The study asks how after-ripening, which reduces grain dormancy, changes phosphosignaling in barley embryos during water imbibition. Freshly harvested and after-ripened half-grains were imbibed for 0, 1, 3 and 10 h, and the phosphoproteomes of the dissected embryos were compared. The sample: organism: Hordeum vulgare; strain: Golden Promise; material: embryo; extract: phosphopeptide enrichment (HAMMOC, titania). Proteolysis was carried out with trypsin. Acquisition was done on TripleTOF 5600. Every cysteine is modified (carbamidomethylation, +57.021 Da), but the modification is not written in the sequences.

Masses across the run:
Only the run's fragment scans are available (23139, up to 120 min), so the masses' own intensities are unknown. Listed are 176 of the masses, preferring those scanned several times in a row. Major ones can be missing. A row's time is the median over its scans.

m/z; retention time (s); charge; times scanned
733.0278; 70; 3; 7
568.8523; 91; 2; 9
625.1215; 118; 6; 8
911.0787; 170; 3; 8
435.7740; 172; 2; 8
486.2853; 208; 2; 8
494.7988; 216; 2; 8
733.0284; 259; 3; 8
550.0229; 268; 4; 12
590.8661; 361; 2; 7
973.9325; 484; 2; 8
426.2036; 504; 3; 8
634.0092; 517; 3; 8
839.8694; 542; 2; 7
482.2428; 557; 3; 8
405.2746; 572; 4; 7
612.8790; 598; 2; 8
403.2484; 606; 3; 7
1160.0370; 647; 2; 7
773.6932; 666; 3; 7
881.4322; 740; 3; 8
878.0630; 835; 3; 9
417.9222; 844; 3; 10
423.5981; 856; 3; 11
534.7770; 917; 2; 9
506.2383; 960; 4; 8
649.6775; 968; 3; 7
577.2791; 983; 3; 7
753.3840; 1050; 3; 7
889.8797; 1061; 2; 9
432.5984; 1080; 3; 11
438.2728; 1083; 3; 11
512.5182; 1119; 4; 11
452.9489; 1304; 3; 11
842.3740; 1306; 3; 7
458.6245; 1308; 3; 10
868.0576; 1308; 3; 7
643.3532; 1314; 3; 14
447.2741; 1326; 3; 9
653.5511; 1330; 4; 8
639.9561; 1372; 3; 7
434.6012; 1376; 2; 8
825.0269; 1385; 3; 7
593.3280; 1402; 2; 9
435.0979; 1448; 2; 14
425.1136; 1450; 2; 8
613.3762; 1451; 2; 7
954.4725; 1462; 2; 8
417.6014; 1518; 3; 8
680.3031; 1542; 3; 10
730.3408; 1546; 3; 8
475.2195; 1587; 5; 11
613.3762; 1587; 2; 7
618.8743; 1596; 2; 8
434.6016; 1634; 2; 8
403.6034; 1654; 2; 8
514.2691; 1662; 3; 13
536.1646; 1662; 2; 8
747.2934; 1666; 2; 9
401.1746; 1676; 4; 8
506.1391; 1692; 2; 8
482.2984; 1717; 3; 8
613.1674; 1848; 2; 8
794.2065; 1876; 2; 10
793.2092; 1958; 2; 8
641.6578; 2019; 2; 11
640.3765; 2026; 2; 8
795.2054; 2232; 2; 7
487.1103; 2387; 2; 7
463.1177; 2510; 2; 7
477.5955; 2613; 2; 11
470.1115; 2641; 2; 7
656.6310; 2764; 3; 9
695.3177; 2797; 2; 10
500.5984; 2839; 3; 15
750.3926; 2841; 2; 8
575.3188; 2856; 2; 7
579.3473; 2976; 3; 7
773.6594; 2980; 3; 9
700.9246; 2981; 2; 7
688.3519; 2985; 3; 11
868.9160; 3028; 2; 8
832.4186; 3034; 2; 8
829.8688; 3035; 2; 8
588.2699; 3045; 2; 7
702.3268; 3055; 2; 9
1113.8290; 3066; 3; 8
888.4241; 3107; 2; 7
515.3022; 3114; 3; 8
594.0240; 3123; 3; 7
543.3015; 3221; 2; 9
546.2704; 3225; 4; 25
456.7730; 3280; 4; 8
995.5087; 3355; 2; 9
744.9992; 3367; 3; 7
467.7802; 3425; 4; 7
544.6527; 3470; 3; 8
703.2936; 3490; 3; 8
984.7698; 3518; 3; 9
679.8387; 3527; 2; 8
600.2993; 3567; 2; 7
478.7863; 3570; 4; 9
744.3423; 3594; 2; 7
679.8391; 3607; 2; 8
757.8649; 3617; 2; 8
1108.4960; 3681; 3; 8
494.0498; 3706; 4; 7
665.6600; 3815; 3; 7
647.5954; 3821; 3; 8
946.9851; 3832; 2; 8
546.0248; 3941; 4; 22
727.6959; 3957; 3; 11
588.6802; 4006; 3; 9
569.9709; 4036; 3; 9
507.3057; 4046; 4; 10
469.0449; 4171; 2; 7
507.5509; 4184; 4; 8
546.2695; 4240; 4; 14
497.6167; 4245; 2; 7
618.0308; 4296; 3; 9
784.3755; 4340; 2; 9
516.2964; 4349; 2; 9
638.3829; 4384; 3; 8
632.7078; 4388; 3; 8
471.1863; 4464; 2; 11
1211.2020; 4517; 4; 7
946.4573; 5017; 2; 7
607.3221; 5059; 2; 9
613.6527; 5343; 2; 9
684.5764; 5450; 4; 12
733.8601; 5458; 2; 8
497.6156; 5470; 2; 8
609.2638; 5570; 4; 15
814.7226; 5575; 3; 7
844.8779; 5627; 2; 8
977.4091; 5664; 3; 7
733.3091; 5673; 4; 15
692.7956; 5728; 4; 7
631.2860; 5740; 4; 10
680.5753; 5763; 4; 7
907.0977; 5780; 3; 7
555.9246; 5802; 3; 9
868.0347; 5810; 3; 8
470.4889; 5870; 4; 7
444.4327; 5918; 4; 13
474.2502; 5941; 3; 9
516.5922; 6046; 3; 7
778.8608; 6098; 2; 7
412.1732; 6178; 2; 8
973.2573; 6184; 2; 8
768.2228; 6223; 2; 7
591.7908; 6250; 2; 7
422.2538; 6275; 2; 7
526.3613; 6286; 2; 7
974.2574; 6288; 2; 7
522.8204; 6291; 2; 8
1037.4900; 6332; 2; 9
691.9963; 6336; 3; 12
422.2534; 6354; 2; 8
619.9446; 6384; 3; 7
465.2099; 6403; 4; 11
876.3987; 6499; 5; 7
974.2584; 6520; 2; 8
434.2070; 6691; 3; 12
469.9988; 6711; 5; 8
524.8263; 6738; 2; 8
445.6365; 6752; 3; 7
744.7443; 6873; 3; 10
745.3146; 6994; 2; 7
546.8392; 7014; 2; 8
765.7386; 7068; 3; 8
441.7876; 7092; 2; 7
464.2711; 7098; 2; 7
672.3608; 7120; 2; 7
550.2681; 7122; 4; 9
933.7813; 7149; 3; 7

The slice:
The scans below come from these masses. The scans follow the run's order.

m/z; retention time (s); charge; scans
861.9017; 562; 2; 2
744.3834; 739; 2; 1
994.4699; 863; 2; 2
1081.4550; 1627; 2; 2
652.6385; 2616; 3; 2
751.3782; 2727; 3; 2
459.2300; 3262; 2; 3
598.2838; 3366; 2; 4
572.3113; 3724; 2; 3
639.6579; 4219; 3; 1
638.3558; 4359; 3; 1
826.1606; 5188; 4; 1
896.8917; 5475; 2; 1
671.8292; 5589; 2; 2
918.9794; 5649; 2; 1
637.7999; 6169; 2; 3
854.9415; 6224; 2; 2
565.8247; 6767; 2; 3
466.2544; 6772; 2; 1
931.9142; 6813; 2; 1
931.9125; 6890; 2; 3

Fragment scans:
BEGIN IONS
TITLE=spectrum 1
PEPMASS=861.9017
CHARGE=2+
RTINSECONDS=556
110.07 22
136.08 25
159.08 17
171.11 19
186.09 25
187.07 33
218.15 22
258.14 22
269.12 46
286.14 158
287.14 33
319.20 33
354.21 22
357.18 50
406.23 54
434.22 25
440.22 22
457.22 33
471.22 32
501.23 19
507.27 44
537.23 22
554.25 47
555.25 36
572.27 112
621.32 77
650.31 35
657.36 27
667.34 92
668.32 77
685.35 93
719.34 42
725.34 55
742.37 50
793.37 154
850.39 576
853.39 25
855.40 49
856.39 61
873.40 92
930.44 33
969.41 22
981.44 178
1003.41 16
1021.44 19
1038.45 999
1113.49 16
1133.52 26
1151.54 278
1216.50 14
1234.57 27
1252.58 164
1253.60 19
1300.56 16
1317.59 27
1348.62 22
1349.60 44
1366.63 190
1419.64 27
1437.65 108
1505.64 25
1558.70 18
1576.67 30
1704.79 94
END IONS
Possible peptides:
* DAVANTLGMGGDNTSTAK	0.85
* DAVANTLGMGGDNTSATK	0.15
The evidence is split between these peptides.
Explained peaks, taking the likeliest candidate: 1038.45 [y11], 850.39 [y9], 1151.54 [y12], 1366.63 [y14], 981.44 [y10], 1252.58 [y13], 286.14 [b3], 793.37 [y8], 572.27 [b6], 1437.65 [y15], 685.35 [b7], 873.40 [b9], 667.34 [b7-H2O], 621.32 [y6], 668.32 [b7-NH3], 856.39 [b9-NH3], 725.34 [b8-NH3], 406.23 [y4], 742.37 [b8], 357.18 [b4], 855.40 [b9-H2O], 554.25 [b6-H2O], 507.27 [y5], 1349.60 [y14-NH3], 719.34 [y15²⁺], 555.25 [b6-NH3], 319.20 [y3], 187.07 [b2], 930.44 [b10], 471.22 [b5], 1576.67 [b17], 1234.57 [y13-H2O], 657.36 [a7], 1317.59 [b14], 1419.64 [y15-H2O], 1133.52 [y12-H2O], 853.39 [parent-NH3²⁺], 1505.64 [b16], 186.09 [internal AN], 258.14 [a3], 218.15 [y2], 1348.62 [y14-H2O], 171.11 [internal AV], 1021.44 [y11-NH3], 1558.70 [b17-H2O], 159.08 [a2], 1300.56 [b14-NH3]

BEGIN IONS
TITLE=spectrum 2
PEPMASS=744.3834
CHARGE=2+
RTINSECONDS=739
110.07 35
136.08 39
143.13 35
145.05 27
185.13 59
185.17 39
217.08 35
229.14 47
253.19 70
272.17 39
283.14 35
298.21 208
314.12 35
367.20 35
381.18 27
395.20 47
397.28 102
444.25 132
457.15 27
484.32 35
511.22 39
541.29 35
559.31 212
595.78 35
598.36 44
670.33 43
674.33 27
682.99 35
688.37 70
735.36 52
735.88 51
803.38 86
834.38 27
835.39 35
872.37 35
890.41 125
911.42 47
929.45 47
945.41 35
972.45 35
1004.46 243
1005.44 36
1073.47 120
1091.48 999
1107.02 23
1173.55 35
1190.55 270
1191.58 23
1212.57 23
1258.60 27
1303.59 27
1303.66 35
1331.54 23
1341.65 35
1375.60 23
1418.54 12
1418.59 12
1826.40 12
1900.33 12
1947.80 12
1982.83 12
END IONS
Possible peptides:
* LALVSNSDEPDTVK	0.99
Explained peaks: 1091.48 [y10], 1190.55 [y11], 1004.46 [y9], 559.31 [y5], 298.21 [b3], 444.25 [y4-H2O], 890.41 [y8], 1073.47 [y10-H2O], 397.28 [b4], 803.38 [y7], 185.13 [b2], 735.36 [parent-H2O²⁺], 735.88 [parent-NH3²⁺], 929.45 [b9], 598.36 [b6], 670.33 [y6-H2O], 217.08 [internal DT], 484.32 [b5], 541.29 [y5-H2O], 595.78 [y11²⁺], 1173.55 [y11-NH3], 1341.65 [b13]

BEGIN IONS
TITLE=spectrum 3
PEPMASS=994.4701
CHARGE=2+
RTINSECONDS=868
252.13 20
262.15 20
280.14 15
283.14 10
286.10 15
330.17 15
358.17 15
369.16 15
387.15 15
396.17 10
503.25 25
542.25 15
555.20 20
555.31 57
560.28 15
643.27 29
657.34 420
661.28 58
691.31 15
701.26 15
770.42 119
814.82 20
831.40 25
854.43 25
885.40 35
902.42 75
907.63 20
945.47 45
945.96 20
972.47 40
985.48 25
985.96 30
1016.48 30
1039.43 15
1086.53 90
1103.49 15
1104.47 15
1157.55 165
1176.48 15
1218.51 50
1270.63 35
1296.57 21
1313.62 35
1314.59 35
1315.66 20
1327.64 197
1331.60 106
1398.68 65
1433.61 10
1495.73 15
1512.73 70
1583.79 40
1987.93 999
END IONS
Possible peptides:
* DSTTANAGLANSDLPGPGSSR	0.99
Explained peaks: 1987.93 [parent], 657.34 [y7], 1327.64 [y14], 1157.55 [y12], 770.42 [y8], 1331.60 [b14], 1086.53 [y11], 902.42 [b10], 1512.73 [y16], 1398.68 [y15], 661.28 [b7], 1218.51 [b13], 1583.79 [y17], 972.47 [y10], 885.40 [b10-NH3], 1313.62 [b14-H2O], 1270.63 [y13], 1314.59 [b14-NH3], 985.96 [parent-NH3²⁺], 1016.48 [b11], 643.27 [b7-H2O], 503.25 [y5], 985.48 [parent-H2O²⁺], 831.40 [b9], 252.13 [internal PGP], 262.15 [y2], 286.10 [b3-H2O], 358.17 [internal TANA], 387.15 [b4-H2O], 560.28 [y6], 701.26 [b8-NH3], 1103.49 [b12], 1495.73 [y16-NH3]

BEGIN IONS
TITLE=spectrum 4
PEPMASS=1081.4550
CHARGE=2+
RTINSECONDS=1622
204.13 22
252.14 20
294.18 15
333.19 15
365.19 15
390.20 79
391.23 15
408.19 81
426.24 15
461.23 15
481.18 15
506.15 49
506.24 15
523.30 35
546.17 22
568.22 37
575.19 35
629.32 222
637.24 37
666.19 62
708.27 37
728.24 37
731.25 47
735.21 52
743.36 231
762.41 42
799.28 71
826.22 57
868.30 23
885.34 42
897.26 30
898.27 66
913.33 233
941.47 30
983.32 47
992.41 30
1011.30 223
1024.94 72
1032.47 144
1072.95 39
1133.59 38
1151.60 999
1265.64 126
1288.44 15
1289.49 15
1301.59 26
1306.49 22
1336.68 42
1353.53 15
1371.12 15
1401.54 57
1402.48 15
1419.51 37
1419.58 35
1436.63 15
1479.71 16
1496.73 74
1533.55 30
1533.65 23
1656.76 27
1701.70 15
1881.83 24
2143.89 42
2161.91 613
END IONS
Possible peptides:
* (ac)-AS(ph)PQCCANPPTLNPAAGEGK	0.99
Explained peaks: 1151.60 [y12], 913.33 [b8-H3PO4], 743.36 [y8], 1011.30 [b8], 629.32 [y7], 1032.47 [parent-H3PO4²⁺], 1265.64 [y13], 408.19 [b4-H3PO4], 390.20 [y4], 1496.73 [y15], 1024.94 [y19²⁺], 799.28 [b7-H3PO4], 666.19 [b5], 1401.54 [b12-H2O], 826.22 [b6], 506.15 [internal CCAN], 1336.68 [y14], 1072.95 [parent-NH3²⁺], 1133.59 [y12-H2O], 568.22 [b5-H3PO4], 728.24 [b6-H3PO4], 1533.55 [b13], 897.26 [b7], 1656.76 [y16], 1881.83 [y18], 204.13 [y2], 1479.71 [y15-NH3], 1701.70 [b15], 426.24 [internal PTLN], 461.23 [y5], 1288.44 [b11-H2O]

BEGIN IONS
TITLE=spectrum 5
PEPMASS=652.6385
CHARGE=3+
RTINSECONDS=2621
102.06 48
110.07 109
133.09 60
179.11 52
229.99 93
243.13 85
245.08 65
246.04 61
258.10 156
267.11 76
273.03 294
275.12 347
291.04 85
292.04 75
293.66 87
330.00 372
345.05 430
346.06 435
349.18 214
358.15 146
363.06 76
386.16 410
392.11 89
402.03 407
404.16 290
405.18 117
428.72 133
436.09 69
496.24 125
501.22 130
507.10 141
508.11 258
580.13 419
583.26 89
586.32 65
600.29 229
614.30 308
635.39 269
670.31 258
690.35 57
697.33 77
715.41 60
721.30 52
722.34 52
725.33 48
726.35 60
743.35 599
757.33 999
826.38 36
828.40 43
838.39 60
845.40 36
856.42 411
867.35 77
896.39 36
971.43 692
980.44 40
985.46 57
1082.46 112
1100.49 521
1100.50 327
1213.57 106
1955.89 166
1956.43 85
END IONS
Possible peptides:
* HHEPLELEDVSSSFSDK	0.99
Explained peaks: 757.33 [y7], 971.43 [y9], 743.35 [b6], 1100.49 [y10], 856.42 [b7], 386.16 [b3-H2O], 275.12 [b2], 1100.50 [b9], 614.30 [b5], 404.16 [b3], 670.31 [y6], 600.29 [b10²⁺], 349.18 [y3], 1955.89 [parent], 428.72 [b7²⁺], 501.22 [b4], 496.24 [y4], 1082.46 [y10-H2O], 110.07 [imm H], 1213.57 [y11], 583.26 [y5], 243.13 [internal LE], 245.08 [internal ED], 838.39 [y8-H2O], 985.46 [b8], 725.33 [b6-H2O], 102.06 [imm E], 896.39 [b16-H2O²⁺]

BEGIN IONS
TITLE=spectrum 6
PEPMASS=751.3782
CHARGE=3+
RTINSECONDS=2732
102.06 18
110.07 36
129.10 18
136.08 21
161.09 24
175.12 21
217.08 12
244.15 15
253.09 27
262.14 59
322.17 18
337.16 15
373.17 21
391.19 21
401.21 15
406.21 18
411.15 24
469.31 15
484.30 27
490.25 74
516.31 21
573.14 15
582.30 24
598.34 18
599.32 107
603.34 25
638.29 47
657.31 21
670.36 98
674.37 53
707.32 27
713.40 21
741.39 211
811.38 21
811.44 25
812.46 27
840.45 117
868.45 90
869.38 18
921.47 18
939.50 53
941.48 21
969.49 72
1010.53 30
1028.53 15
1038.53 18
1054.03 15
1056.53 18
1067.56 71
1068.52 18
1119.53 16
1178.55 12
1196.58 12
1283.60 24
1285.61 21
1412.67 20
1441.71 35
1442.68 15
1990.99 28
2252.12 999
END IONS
Possible peptides:
* DRVLDAAVESEGAAGHAIVEDK	0.99
Explained peaks: 2252.12 [parent], 741.39 [b7], 840.45 [b8], 599.32 [b5], 670.36 [b6], 868.45 [y8], 490.25 [y4], 969.49 [b9], 1067.56 [y11], 262.14 [y2], 674.37 [y6], 939.50 [y9], 110.07 [imm H], 1441.71 [b15], 1010.53 [y10], 1990.99 [b20], 484.30 [b4], 812.46 [a8], 603.34 [y5], 811.44 [y7], 1283.60 [y13], 582.30 [b5-NH3], 373.17 [y3-H2O], 941.48 [y19²⁺], 713.40 [a7], 391.19 [y3], 657.31 [b13²⁺], 1412.67 [y14], 1056.53 [b10], 102.06 [imm E], 406.21 [y7²⁺], 921.47 [y9-H2O], 1038.53 [b10-H2O], 337.16 [internal AAGH], 1196.58 [y12]

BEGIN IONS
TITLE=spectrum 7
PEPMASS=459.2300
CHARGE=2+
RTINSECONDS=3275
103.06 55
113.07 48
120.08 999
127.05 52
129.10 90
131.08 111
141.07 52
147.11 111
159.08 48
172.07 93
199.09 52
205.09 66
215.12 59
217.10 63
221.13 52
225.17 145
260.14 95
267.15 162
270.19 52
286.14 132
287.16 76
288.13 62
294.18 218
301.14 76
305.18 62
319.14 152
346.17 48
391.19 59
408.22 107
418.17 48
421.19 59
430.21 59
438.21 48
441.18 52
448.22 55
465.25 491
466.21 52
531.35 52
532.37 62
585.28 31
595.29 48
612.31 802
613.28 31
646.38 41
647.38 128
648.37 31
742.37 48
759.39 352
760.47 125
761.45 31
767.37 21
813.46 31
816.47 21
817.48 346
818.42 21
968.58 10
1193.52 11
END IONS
Possible peptides:
* GTFFGNFK	0.99
Explained peaks: 120.08 [imm F], 612.31 [y5], 465.25 [y4], 759.39 [y6], 294.18 [y2], 319.14 [internal FGN], 131.08 [a2], 147.11 [y1], 408.22 [y3], 172.07 [internal GN], 129.10 [y1-H2O], 288.13 [b3-H2O], 391.19 [y3-NH3], 448.22 [y4-NH3], 141.07 [b2-H2O], 466.21 [internal FFGN], 159.08 [b2], 595.29 [y5-NH3], 742.37 [y6-NH3]

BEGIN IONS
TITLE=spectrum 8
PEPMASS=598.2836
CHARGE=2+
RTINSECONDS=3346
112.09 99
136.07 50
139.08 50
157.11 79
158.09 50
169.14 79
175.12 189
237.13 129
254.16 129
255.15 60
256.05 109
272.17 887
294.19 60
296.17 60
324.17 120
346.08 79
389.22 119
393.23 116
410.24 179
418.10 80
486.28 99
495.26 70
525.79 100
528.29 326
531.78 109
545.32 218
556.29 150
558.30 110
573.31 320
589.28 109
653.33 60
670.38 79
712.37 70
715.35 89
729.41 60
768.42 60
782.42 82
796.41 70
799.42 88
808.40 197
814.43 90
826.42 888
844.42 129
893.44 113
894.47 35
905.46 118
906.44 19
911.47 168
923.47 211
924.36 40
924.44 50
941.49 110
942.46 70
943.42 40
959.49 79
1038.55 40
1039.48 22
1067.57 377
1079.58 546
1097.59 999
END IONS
Possible peptides:
* RPVGYPSS(ph)PR	0.95
Explained peaks: 826.42 [b8-H3PO4], 272.17 [y2], 573.31 [b5], 545.32 [a5], 923.47 [b9-H3PO4], 175.12 [y1], 410.24 [b4], 556.29 [b5-NH3], 237.13 [b2-NH3], 254.16 [b2], 844.42 [y8-H3PO4], 393.23 [b4-NH3], 941.49 [y9-H3PO4], 589.28 [parent-H2O²⁺], 112.09 [imm R-NH3], 157.11 [y1-H2O], 670.38 [b6], 255.15 [y2-NH3], 653.33 [b6-NH3], 136.07 [imm Y], 158.09 [y1-NH3], 1039.48 [y9]

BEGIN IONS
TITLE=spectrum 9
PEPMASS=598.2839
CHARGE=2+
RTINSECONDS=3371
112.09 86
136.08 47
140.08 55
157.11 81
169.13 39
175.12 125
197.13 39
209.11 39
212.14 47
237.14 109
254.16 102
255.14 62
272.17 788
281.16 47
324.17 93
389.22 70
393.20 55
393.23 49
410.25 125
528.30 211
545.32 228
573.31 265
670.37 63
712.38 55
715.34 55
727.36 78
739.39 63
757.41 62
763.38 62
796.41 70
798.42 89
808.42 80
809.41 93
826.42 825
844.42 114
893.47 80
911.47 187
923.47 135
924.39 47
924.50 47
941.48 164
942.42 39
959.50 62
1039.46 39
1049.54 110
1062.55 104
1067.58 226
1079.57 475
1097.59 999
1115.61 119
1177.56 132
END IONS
The same precursor as scan 8 and at about the same time. The peaks in common include scan 8's b2, b4, b5, b6, y1, y2 and y9.
Possible peptides:
* RPVGYPSS(ph)PR	0.98
Explained peaks: 826.42 [b8-H3PO4], 272.17 [y2], 573.31 [b5], 545.32 [a5], 941.48 [y9-H3PO4], 923.47 [b9-H3PO4], 175.12 [y1], 410.25 [b4], 844.42 [y8-H3PO4], 237.14 [b2-NH3], 254.16 [b2], 157.11 [y1-H2O], 670.37 [b6], 739.39 [b7-H2O], 255.14 [y2-NH3], 757.41 [b7], 924.39 [b8], 136.08 [imm Y], 1039.46 [y9]

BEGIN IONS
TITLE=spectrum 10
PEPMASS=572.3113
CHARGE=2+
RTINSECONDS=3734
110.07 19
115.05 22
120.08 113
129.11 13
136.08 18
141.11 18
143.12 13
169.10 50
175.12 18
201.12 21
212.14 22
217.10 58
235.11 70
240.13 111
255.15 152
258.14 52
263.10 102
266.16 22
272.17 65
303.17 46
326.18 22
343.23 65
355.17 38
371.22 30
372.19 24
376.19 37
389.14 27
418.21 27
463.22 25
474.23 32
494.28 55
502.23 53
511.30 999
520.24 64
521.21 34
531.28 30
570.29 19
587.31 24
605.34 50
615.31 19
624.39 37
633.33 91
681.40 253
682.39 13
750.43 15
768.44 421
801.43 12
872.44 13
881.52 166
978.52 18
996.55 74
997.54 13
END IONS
Possible peptides:
* FDLSGIPAAPR	0.99
Explained peaks: 511.30 [y5], 768.44 [y8], 681.40 [y7], 881.52 [y9], 255.15 [y2-NH3], 240.13 [internal PAA], 263.10 [b2], 633.33 [b6], 996.55 [y10], 235.11 [a2], 272.17 [y2], 520.24 [b5], 494.28 [y5-NH3], 502.23 [b5-H2O], 258.14 [internal LSG], 169.10 [internal PA], 624.39 [y6], 376.19 [b3], 463.22 [b4], 326.18 [y3-NH3], 615.31 [b6-H2O], 175.12 [y1], 978.52 [y10-H2O], 750.43 [y8-H2O], 872.44 [b9], 801.43 [b8]

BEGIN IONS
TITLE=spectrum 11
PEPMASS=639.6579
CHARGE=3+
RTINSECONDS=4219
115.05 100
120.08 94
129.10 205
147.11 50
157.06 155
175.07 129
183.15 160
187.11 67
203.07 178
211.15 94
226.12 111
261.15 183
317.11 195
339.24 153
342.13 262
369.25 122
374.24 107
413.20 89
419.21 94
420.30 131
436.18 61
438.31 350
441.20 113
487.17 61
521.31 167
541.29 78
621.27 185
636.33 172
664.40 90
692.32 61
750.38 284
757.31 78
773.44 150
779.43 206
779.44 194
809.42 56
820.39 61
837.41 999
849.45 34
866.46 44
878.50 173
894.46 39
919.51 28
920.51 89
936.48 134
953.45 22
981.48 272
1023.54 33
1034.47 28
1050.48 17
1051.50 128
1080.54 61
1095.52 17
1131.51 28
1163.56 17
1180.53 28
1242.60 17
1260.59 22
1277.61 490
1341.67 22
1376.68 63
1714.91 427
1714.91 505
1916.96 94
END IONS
Possible peptides:
* SDPIKVPEDVSNDFLNK	0.99
Explained peaks: 837.41 [y7], 1277.61 [y11], 1714.91 [y15], 438.31 [internal PIKV], 750.38 [y6], 981.48 [b9], 342.13 [internal PED], 129.10 [y1-H2O], 261.15 [y2], 203.07 [b2], 636.33 [y5], 521.31 [y4], 183.15 [internal PI-CO], 339.24 [internal PIK], 936.48 [y8], 175.07 [a2], 1051.50 [y9], 441.20 [internal VPED], 374.24 [y3], 120.08 [imm F], 211.15 [internal PI], 419.21 [y7²⁺], 1916.96 [parent], 664.40 [internal PIKVPE], 413.20 [b4], 541.29 [b5], 187.11 [internal VS], 1376.68 [y12], 820.39 [y7-NH3], 1080.54 [b10], 809.42 [y14²⁺], 147.11 [y1], 866.46 [b8], 849.45 [b8-NH3], 1034.47 [y9-NH3], 1180.53 [y10], 1260.59 [y11-NH3]

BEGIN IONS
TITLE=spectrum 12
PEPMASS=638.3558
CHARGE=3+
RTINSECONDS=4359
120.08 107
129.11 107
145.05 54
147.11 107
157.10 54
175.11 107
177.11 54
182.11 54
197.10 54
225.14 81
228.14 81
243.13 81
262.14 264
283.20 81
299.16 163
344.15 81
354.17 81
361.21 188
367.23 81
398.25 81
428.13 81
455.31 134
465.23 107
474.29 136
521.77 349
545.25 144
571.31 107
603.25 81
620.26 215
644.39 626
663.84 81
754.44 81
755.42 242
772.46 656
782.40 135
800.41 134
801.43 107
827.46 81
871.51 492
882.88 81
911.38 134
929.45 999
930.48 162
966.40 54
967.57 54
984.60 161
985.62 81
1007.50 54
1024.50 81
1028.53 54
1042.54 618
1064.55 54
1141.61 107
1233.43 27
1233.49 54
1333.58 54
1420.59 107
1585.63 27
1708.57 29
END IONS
Possible peptides:
* VGGKLEDTELVQGIIVDK	0.99
Explained peaks: 929.45 [b9], 772.46 [y7], 644.39 [y6], 1042.54 [b10], 871.51 [y8], 521.77 [b10²⁺], 262.14 [y2], 755.42 [y7-NH3], 361.21 [y3], 984.60 [y9], 474.29 [y4], 782.40 [b8-H2O], 455.31 [b5], 800.41 [b8], 465.23 [b9²⁺], 571.31 [b11²⁺], 1141.61 [b11], 754.44 [y7-H2O], 243.13 [internal LE], 663.84 [b13²⁺], 967.57 [y9-NH3]

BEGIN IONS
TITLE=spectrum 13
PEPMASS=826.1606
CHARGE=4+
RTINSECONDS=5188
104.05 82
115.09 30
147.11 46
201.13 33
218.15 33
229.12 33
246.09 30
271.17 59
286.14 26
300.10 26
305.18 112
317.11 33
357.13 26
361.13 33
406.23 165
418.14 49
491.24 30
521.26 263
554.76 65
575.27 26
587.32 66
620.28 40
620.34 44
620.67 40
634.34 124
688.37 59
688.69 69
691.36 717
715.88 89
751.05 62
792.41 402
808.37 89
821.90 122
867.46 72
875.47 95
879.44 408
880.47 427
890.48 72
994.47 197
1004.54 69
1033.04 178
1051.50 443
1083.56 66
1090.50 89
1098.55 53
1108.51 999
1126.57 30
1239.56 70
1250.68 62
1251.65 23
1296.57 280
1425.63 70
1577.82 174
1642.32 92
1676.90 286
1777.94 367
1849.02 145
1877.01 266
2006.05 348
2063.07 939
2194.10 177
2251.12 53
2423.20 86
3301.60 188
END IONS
Possible peptides:
* AAGVGAARAVSREAYFVTVEGMGGDSTGLDTSAK	0.99
Explained peaks: 1108.51 [y12], 2063.07 [b21], 691.36 [y7], 1051.50 [y11], 880.47 [b18-H2O²⁺], 879.44 [y9], 792.41 [y8], 1777.94 [b18], 2006.05 [b20], 1676.90 [b17], 1296.57 [y14], 1877.01 [b19], 521.26 [y5], 994.47 [y10], 3301.60 [parent], 2194.10 [b22], 1577.82 [b16], 406.23 [y4], 1849.02 [a19], 634.34 [y6], 821.90 [parent-NH3⁴⁺], 305.18 [y3], 1090.50 [y12-H2O], 715.88 [b15²⁺], 2423.20 [b25], 104.05 [imm M], 1239.56 [y13], 1425.63 [y15], 554.76 [y12²⁺], 751.05 [b23³⁺], 1250.68 [b14-NH3], 688.37 [b21³⁺], 2251.12 [b23], 147.11 [y1], 620.28 [y13²⁺], 201.13 [y2-NH3], 218.15 [y2], 229.12 [internal VE], 317.11 [internal GGDS], 246.09 [internal GMG], 286.14 [internal VEG]

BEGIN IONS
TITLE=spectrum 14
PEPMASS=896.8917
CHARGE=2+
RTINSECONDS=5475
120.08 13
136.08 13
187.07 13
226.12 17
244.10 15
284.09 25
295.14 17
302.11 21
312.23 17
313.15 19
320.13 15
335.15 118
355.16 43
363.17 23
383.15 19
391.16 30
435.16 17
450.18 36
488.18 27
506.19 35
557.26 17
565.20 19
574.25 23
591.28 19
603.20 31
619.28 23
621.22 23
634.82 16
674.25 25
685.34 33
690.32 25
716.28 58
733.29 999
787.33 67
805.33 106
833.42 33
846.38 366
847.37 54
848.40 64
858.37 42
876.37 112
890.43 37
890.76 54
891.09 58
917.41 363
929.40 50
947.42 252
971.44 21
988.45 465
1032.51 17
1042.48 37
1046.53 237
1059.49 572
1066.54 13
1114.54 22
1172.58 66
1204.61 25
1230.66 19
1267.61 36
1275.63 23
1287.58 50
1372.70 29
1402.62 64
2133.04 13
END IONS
Possible peptides:
* DAGFDDLAAALPADDCR	0.99
Explained peaks: 733.29 [y6], 1059.49 [y10], 988.45 [y9], 846.38 [y7], 917.41 [y8], 947.42 [b10], 335.15 [y2], 876.37 [b9], 805.33 [b8], 787.33 [b8-H2O], 1172.58 [y11], 1402.62 [y13], 716.28 [b7-H2O], 929.40 [b10-H2O], 858.37 [b9-H2O], 1042.48 [b11-H2O], 450.18 [y3], 506.19 [b5], 603.20 [b6-H2O], 391.16 [b4], 488.18 [b5-H2O], 621.22 [b6], 565.20 [y4], 244.10 [b3], 320.13 [internal GFD], 120.08 [imm F], 187.07 [b2]

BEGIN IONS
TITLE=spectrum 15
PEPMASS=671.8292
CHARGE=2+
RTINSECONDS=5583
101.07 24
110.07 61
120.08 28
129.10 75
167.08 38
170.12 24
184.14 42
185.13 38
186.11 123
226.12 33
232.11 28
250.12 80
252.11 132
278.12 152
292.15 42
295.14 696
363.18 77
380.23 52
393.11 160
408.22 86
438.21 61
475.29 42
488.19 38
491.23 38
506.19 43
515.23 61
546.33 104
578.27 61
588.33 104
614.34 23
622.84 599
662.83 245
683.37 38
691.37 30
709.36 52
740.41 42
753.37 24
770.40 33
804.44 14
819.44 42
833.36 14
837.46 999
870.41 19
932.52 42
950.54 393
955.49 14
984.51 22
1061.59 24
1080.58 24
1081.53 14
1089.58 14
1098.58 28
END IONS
Possible peptides:
* S(ph)PQLPGHAQSIK	0.99
Explained peaks: 837.46 [y8], 295.14 [b3-H3PO4], 622.84 [parent-H3PO4²⁺], 950.54 [y9], 662.83 [parent-H2O²⁺], 393.11 [b3], 588.33 [y11²⁺], 546.33 [y5], 408.22 [b4-H3PO4], 363.18 [internal PGHA], 129.10 [y1-H2O], 110.07 [imm H], 578.27 [internal PGHAQS], 506.19 [b4], 475.29 [y4], 740.41 [y7], 819.44 [y8-H2O], 932.52 [y9-H2O], 167.08 [b2-H3PO4], 488.19 [b4-H2O], 683.37 [y6], 770.40 [b8-H3PO4], 226.12 [internal PQ], 1098.58 [b11-H3PO4], 101.07 [imm Q], 1061.59 [y10-NH3]

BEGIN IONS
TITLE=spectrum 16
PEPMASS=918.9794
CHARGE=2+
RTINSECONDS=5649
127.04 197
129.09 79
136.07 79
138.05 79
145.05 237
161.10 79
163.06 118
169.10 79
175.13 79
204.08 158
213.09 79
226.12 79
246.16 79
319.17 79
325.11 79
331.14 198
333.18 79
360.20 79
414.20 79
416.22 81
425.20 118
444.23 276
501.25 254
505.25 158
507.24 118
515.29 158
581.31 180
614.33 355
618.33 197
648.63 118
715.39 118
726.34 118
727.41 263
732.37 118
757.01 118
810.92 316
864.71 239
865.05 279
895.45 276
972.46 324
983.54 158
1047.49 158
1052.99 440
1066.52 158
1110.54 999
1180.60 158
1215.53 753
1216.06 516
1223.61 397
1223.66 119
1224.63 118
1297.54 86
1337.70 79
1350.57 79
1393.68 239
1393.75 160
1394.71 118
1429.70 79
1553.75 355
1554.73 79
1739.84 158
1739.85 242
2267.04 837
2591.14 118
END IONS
Possible peptides:
* IAVCGLISQYNLTAGEK	0.99
Explained peaks: 1110.54 [y10], 1223.61 [y11], 614.33 [b6], 1553.75 [y14], 444.23 [b4], 895.45 [y8], 727.41 [b7], 501.25 [b5], 331.14 [internal AVC], 1393.75 [y13], 505.25 [y5], 136.07 [imm Y], 333.18 [y3]

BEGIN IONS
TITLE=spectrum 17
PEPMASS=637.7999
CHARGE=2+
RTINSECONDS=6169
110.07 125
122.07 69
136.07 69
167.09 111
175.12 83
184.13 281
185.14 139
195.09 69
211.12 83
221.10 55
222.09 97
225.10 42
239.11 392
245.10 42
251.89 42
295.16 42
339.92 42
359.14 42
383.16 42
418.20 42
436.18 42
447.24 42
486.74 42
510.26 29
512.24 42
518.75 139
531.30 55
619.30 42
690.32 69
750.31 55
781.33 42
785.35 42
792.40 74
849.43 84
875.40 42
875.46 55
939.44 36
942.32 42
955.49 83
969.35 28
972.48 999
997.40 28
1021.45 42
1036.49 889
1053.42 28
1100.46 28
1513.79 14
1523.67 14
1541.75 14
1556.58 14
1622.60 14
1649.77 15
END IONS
Possible peptides:
* THPM(ox)NFLNER	0.99
Explained peaks: 972.48 [y8-CH4SO], 1036.49 [y8], 239.11 [b2], 518.75 [y8²⁺], 110.07 [imm H], 175.12 [y1], 211.12 [a2], 792.40 [y6], 221.10 [b2-H2O], 531.30 [y4], 359.14 [internal PM(ox)N], 418.20 [y3], 939.44 [y7], 1100.46 [b9]

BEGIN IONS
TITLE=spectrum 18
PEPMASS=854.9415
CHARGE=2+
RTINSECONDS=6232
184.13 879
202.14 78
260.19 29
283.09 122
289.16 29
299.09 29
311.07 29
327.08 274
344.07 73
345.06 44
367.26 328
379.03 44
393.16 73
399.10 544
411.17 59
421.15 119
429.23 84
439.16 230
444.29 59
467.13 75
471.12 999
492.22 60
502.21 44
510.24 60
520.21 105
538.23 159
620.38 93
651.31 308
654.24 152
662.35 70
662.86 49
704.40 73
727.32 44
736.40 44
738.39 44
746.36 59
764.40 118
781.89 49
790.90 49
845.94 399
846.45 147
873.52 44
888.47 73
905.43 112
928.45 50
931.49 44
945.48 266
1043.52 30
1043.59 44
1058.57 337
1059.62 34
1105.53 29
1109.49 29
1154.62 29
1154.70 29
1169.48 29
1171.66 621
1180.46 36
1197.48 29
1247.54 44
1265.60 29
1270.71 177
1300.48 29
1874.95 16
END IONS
Possible peptides:
* EGDHVIIGQCRPLSK	0.99
Explained peaks: 1171.66 [y10], 845.94 [parent-H2O²⁺], 1058.57 [y9], 651.31 [b6], 945.48 [y8], 439.16 [b4], 1270.71 [y11], 538.23 [b5], 421.15 [b4-H2O], 764.40 [b7], 520.21 [b5-H2O], 704.40 [y12²⁺], 888.47 [y7], 444.29 [y4], 928.45 [y8-NH3], 781.89 [b14²⁺], 736.40 [a7], 1109.49 [b10], 1154.62 [y10-NH3], 1265.60 [b11]

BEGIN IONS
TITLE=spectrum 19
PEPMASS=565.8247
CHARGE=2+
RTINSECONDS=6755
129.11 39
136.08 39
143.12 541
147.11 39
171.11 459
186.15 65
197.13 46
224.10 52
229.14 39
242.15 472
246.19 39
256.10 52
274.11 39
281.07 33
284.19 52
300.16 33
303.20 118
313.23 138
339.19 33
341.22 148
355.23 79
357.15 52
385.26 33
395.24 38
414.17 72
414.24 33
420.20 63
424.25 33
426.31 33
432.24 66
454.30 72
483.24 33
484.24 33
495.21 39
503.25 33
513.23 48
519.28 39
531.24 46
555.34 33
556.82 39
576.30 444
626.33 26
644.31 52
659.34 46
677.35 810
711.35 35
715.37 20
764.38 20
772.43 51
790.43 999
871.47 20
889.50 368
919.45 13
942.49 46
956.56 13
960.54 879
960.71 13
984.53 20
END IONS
Possible peptides:
* AVAVLTGSEGVK	0.99
Explained peaks: 790.43 [y8], 960.54 [y10], 677.35 [y7], 143.12 [a2], 242.15 [b3], 171.11 [b2], 576.30 [y6], 889.50 [y9], 341.22 [b4], 303.20 [y3], 454.30 [b5], 432.24 [y4], 284.19 [internal AVL], 772.43 [y8-H2O], 659.34 [y7-H2O], 147.11 [y1], 274.11 [internal GSE], 519.28 [y5], 556.82 [parent-H2O²⁺], 414.24 [y4-H2O], 426.31 [a5], 555.34 [b6], 984.53 [b11]

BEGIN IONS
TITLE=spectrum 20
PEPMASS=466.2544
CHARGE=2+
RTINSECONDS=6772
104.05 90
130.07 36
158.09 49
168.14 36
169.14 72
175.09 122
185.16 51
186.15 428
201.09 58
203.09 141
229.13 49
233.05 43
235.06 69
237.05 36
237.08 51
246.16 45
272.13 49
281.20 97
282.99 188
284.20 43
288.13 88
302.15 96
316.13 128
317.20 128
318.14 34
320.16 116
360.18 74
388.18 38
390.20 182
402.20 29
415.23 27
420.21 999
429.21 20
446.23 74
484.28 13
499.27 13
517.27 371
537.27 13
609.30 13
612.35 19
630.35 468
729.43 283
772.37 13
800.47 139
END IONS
Possible peptides:
* MAVLAEAAR	0.99
Explained peaks: 630.35 [y6], 517.27 [y5], 729.43 [y7], 203.09 [b2], 800.47 [y8], 317.20 [y3], 175.09 [a2], 302.15 [b3], 104.05 [imm M], 446.23 [y4], 201.09 [internal AE], 158.09 [y1-NH3], 229.13 [y2-NH3], 246.16 [y2], 284.20 [internal AVL], 415.23 [b4], 429.21 [y4-NH3], 612.35 [y6-H2O]

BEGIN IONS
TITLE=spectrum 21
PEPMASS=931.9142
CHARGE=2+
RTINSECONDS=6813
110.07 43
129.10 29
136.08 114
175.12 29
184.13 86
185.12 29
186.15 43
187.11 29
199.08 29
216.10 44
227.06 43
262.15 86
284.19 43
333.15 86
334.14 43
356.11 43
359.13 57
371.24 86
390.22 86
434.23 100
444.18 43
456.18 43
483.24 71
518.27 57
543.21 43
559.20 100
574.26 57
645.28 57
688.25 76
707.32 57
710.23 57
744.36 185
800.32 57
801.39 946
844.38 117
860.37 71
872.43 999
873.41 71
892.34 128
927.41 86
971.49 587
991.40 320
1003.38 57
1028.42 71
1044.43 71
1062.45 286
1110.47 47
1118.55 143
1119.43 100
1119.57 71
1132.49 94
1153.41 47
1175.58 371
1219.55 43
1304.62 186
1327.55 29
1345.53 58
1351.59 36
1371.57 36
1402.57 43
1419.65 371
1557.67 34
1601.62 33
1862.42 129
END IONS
Possible peptides:
* AQ(deam)DQDEGFVAGPEQQSR	0.85
* AQDQ(deam)DEGFVAGPEQQSR	0.10
The fragments leave the site open.
Explained peaks, taking the likeliest candidate: 872.43 [y8], 801.39 [y7], 971.49 [y9], 1175.58 [y11], 1419.65 [y13], 991.40 [b9], 1062.45 [b10], 1304.62 [y12], 744.36 [y6], 1118.55 [y10], 892.34 [b8], 559.20 [b5], 262.15 [y2], 688.25 [b6], 1044.43 [b10-H2O], 1345.53 [b13], 518.27 [y4], 216.10 [internal QS], 444.18 [b4], 1327.55 [b13-H2O], 175.12 [y1]

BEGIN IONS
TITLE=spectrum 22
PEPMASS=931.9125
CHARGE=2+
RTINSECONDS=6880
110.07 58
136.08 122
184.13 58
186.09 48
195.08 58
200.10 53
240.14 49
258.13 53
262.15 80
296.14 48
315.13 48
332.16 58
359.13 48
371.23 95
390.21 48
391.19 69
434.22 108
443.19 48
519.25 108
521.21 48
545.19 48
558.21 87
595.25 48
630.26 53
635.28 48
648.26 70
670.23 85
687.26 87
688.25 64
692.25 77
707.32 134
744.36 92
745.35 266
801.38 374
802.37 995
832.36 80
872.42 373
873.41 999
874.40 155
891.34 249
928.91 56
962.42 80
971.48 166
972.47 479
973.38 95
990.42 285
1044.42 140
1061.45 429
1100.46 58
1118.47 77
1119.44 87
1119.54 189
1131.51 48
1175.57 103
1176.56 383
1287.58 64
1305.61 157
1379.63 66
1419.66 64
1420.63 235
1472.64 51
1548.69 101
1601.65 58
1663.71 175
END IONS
Possible peptides:
* AQDQDEGFVAGPEQQ(deam)SR	0.60
* AQDQDEGFVAGPEQ(deam)QSR	0.40
The fragments leave the site open.
Explained peaks, taking the likeliest candidate: 873.41 [y8], 802.37 [y7], 972.47 [y9], 1061.45 [b10], 1176.56 [y11], 990.42 [b9], 745.35 [y6], 891.34 [b8], 1420.63 [y13], 1119.54 [y10], 1663.71 [y15], 1305.61 [y12], 1044.42 [b10-NH3], 519.25 [y4], 1548.69 [y14], 973.38 [b9-NH3], 687.26 [b6], 558.21 [b5], 670.23 [b6-NH3], 262.15 [y2], 832.36 [y15²⁺], 962.42 [a9], 1118.47 [b11], 391.19 [y3], 1287.58 [y12-H2O], 1100.46 [b11-H2O], 1601.65 [b15], 200.10 [b2], 1472.64 [b14], 315.13 [b3], 443.19 [b4]

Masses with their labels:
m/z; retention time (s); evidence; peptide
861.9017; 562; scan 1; DAVANTLGMGGDNTSTAK
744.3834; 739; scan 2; LALVSNSDEPDTVK
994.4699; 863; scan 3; DSTTANAGLANSDLPGPGSSR
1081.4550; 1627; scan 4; (ac)-AS(ph)PQCCANPPTLNPAAGEGK
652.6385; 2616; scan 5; HHEPLELEDVSSSFSDK
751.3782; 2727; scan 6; DRVLDAAVESEGAAGHAIVEDK
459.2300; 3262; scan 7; GTFFGNFK
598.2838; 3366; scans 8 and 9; RPVGYPSS(ph)PR
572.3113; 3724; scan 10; FDLSGIPAAPR
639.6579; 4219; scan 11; SDPIKVPEDVSNDFLNK
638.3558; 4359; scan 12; VGGKLEDTELVQGIIVDK
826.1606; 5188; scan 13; AAGVGAARAVSREAYFVTVEGMGGDSTGLDTSAK
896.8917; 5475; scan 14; DAGFDDLAAALPADDCR
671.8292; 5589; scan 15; S(ph)PQLPGHAQSIK
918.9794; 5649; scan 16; IAVCGLISQYNLTAGEK
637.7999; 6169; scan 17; THPM(ox)NFLNER
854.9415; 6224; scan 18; EGDHVIIGQCRPLSK
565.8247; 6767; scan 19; AVAVLTGSEGVK
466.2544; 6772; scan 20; MAVLAEAAR
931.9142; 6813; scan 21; AQ(deam)DQDEGFVAGPEQQSR (site uncertain)
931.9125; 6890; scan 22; AQDQDEGFVAGPEQQ(deam)SR (site uncertain)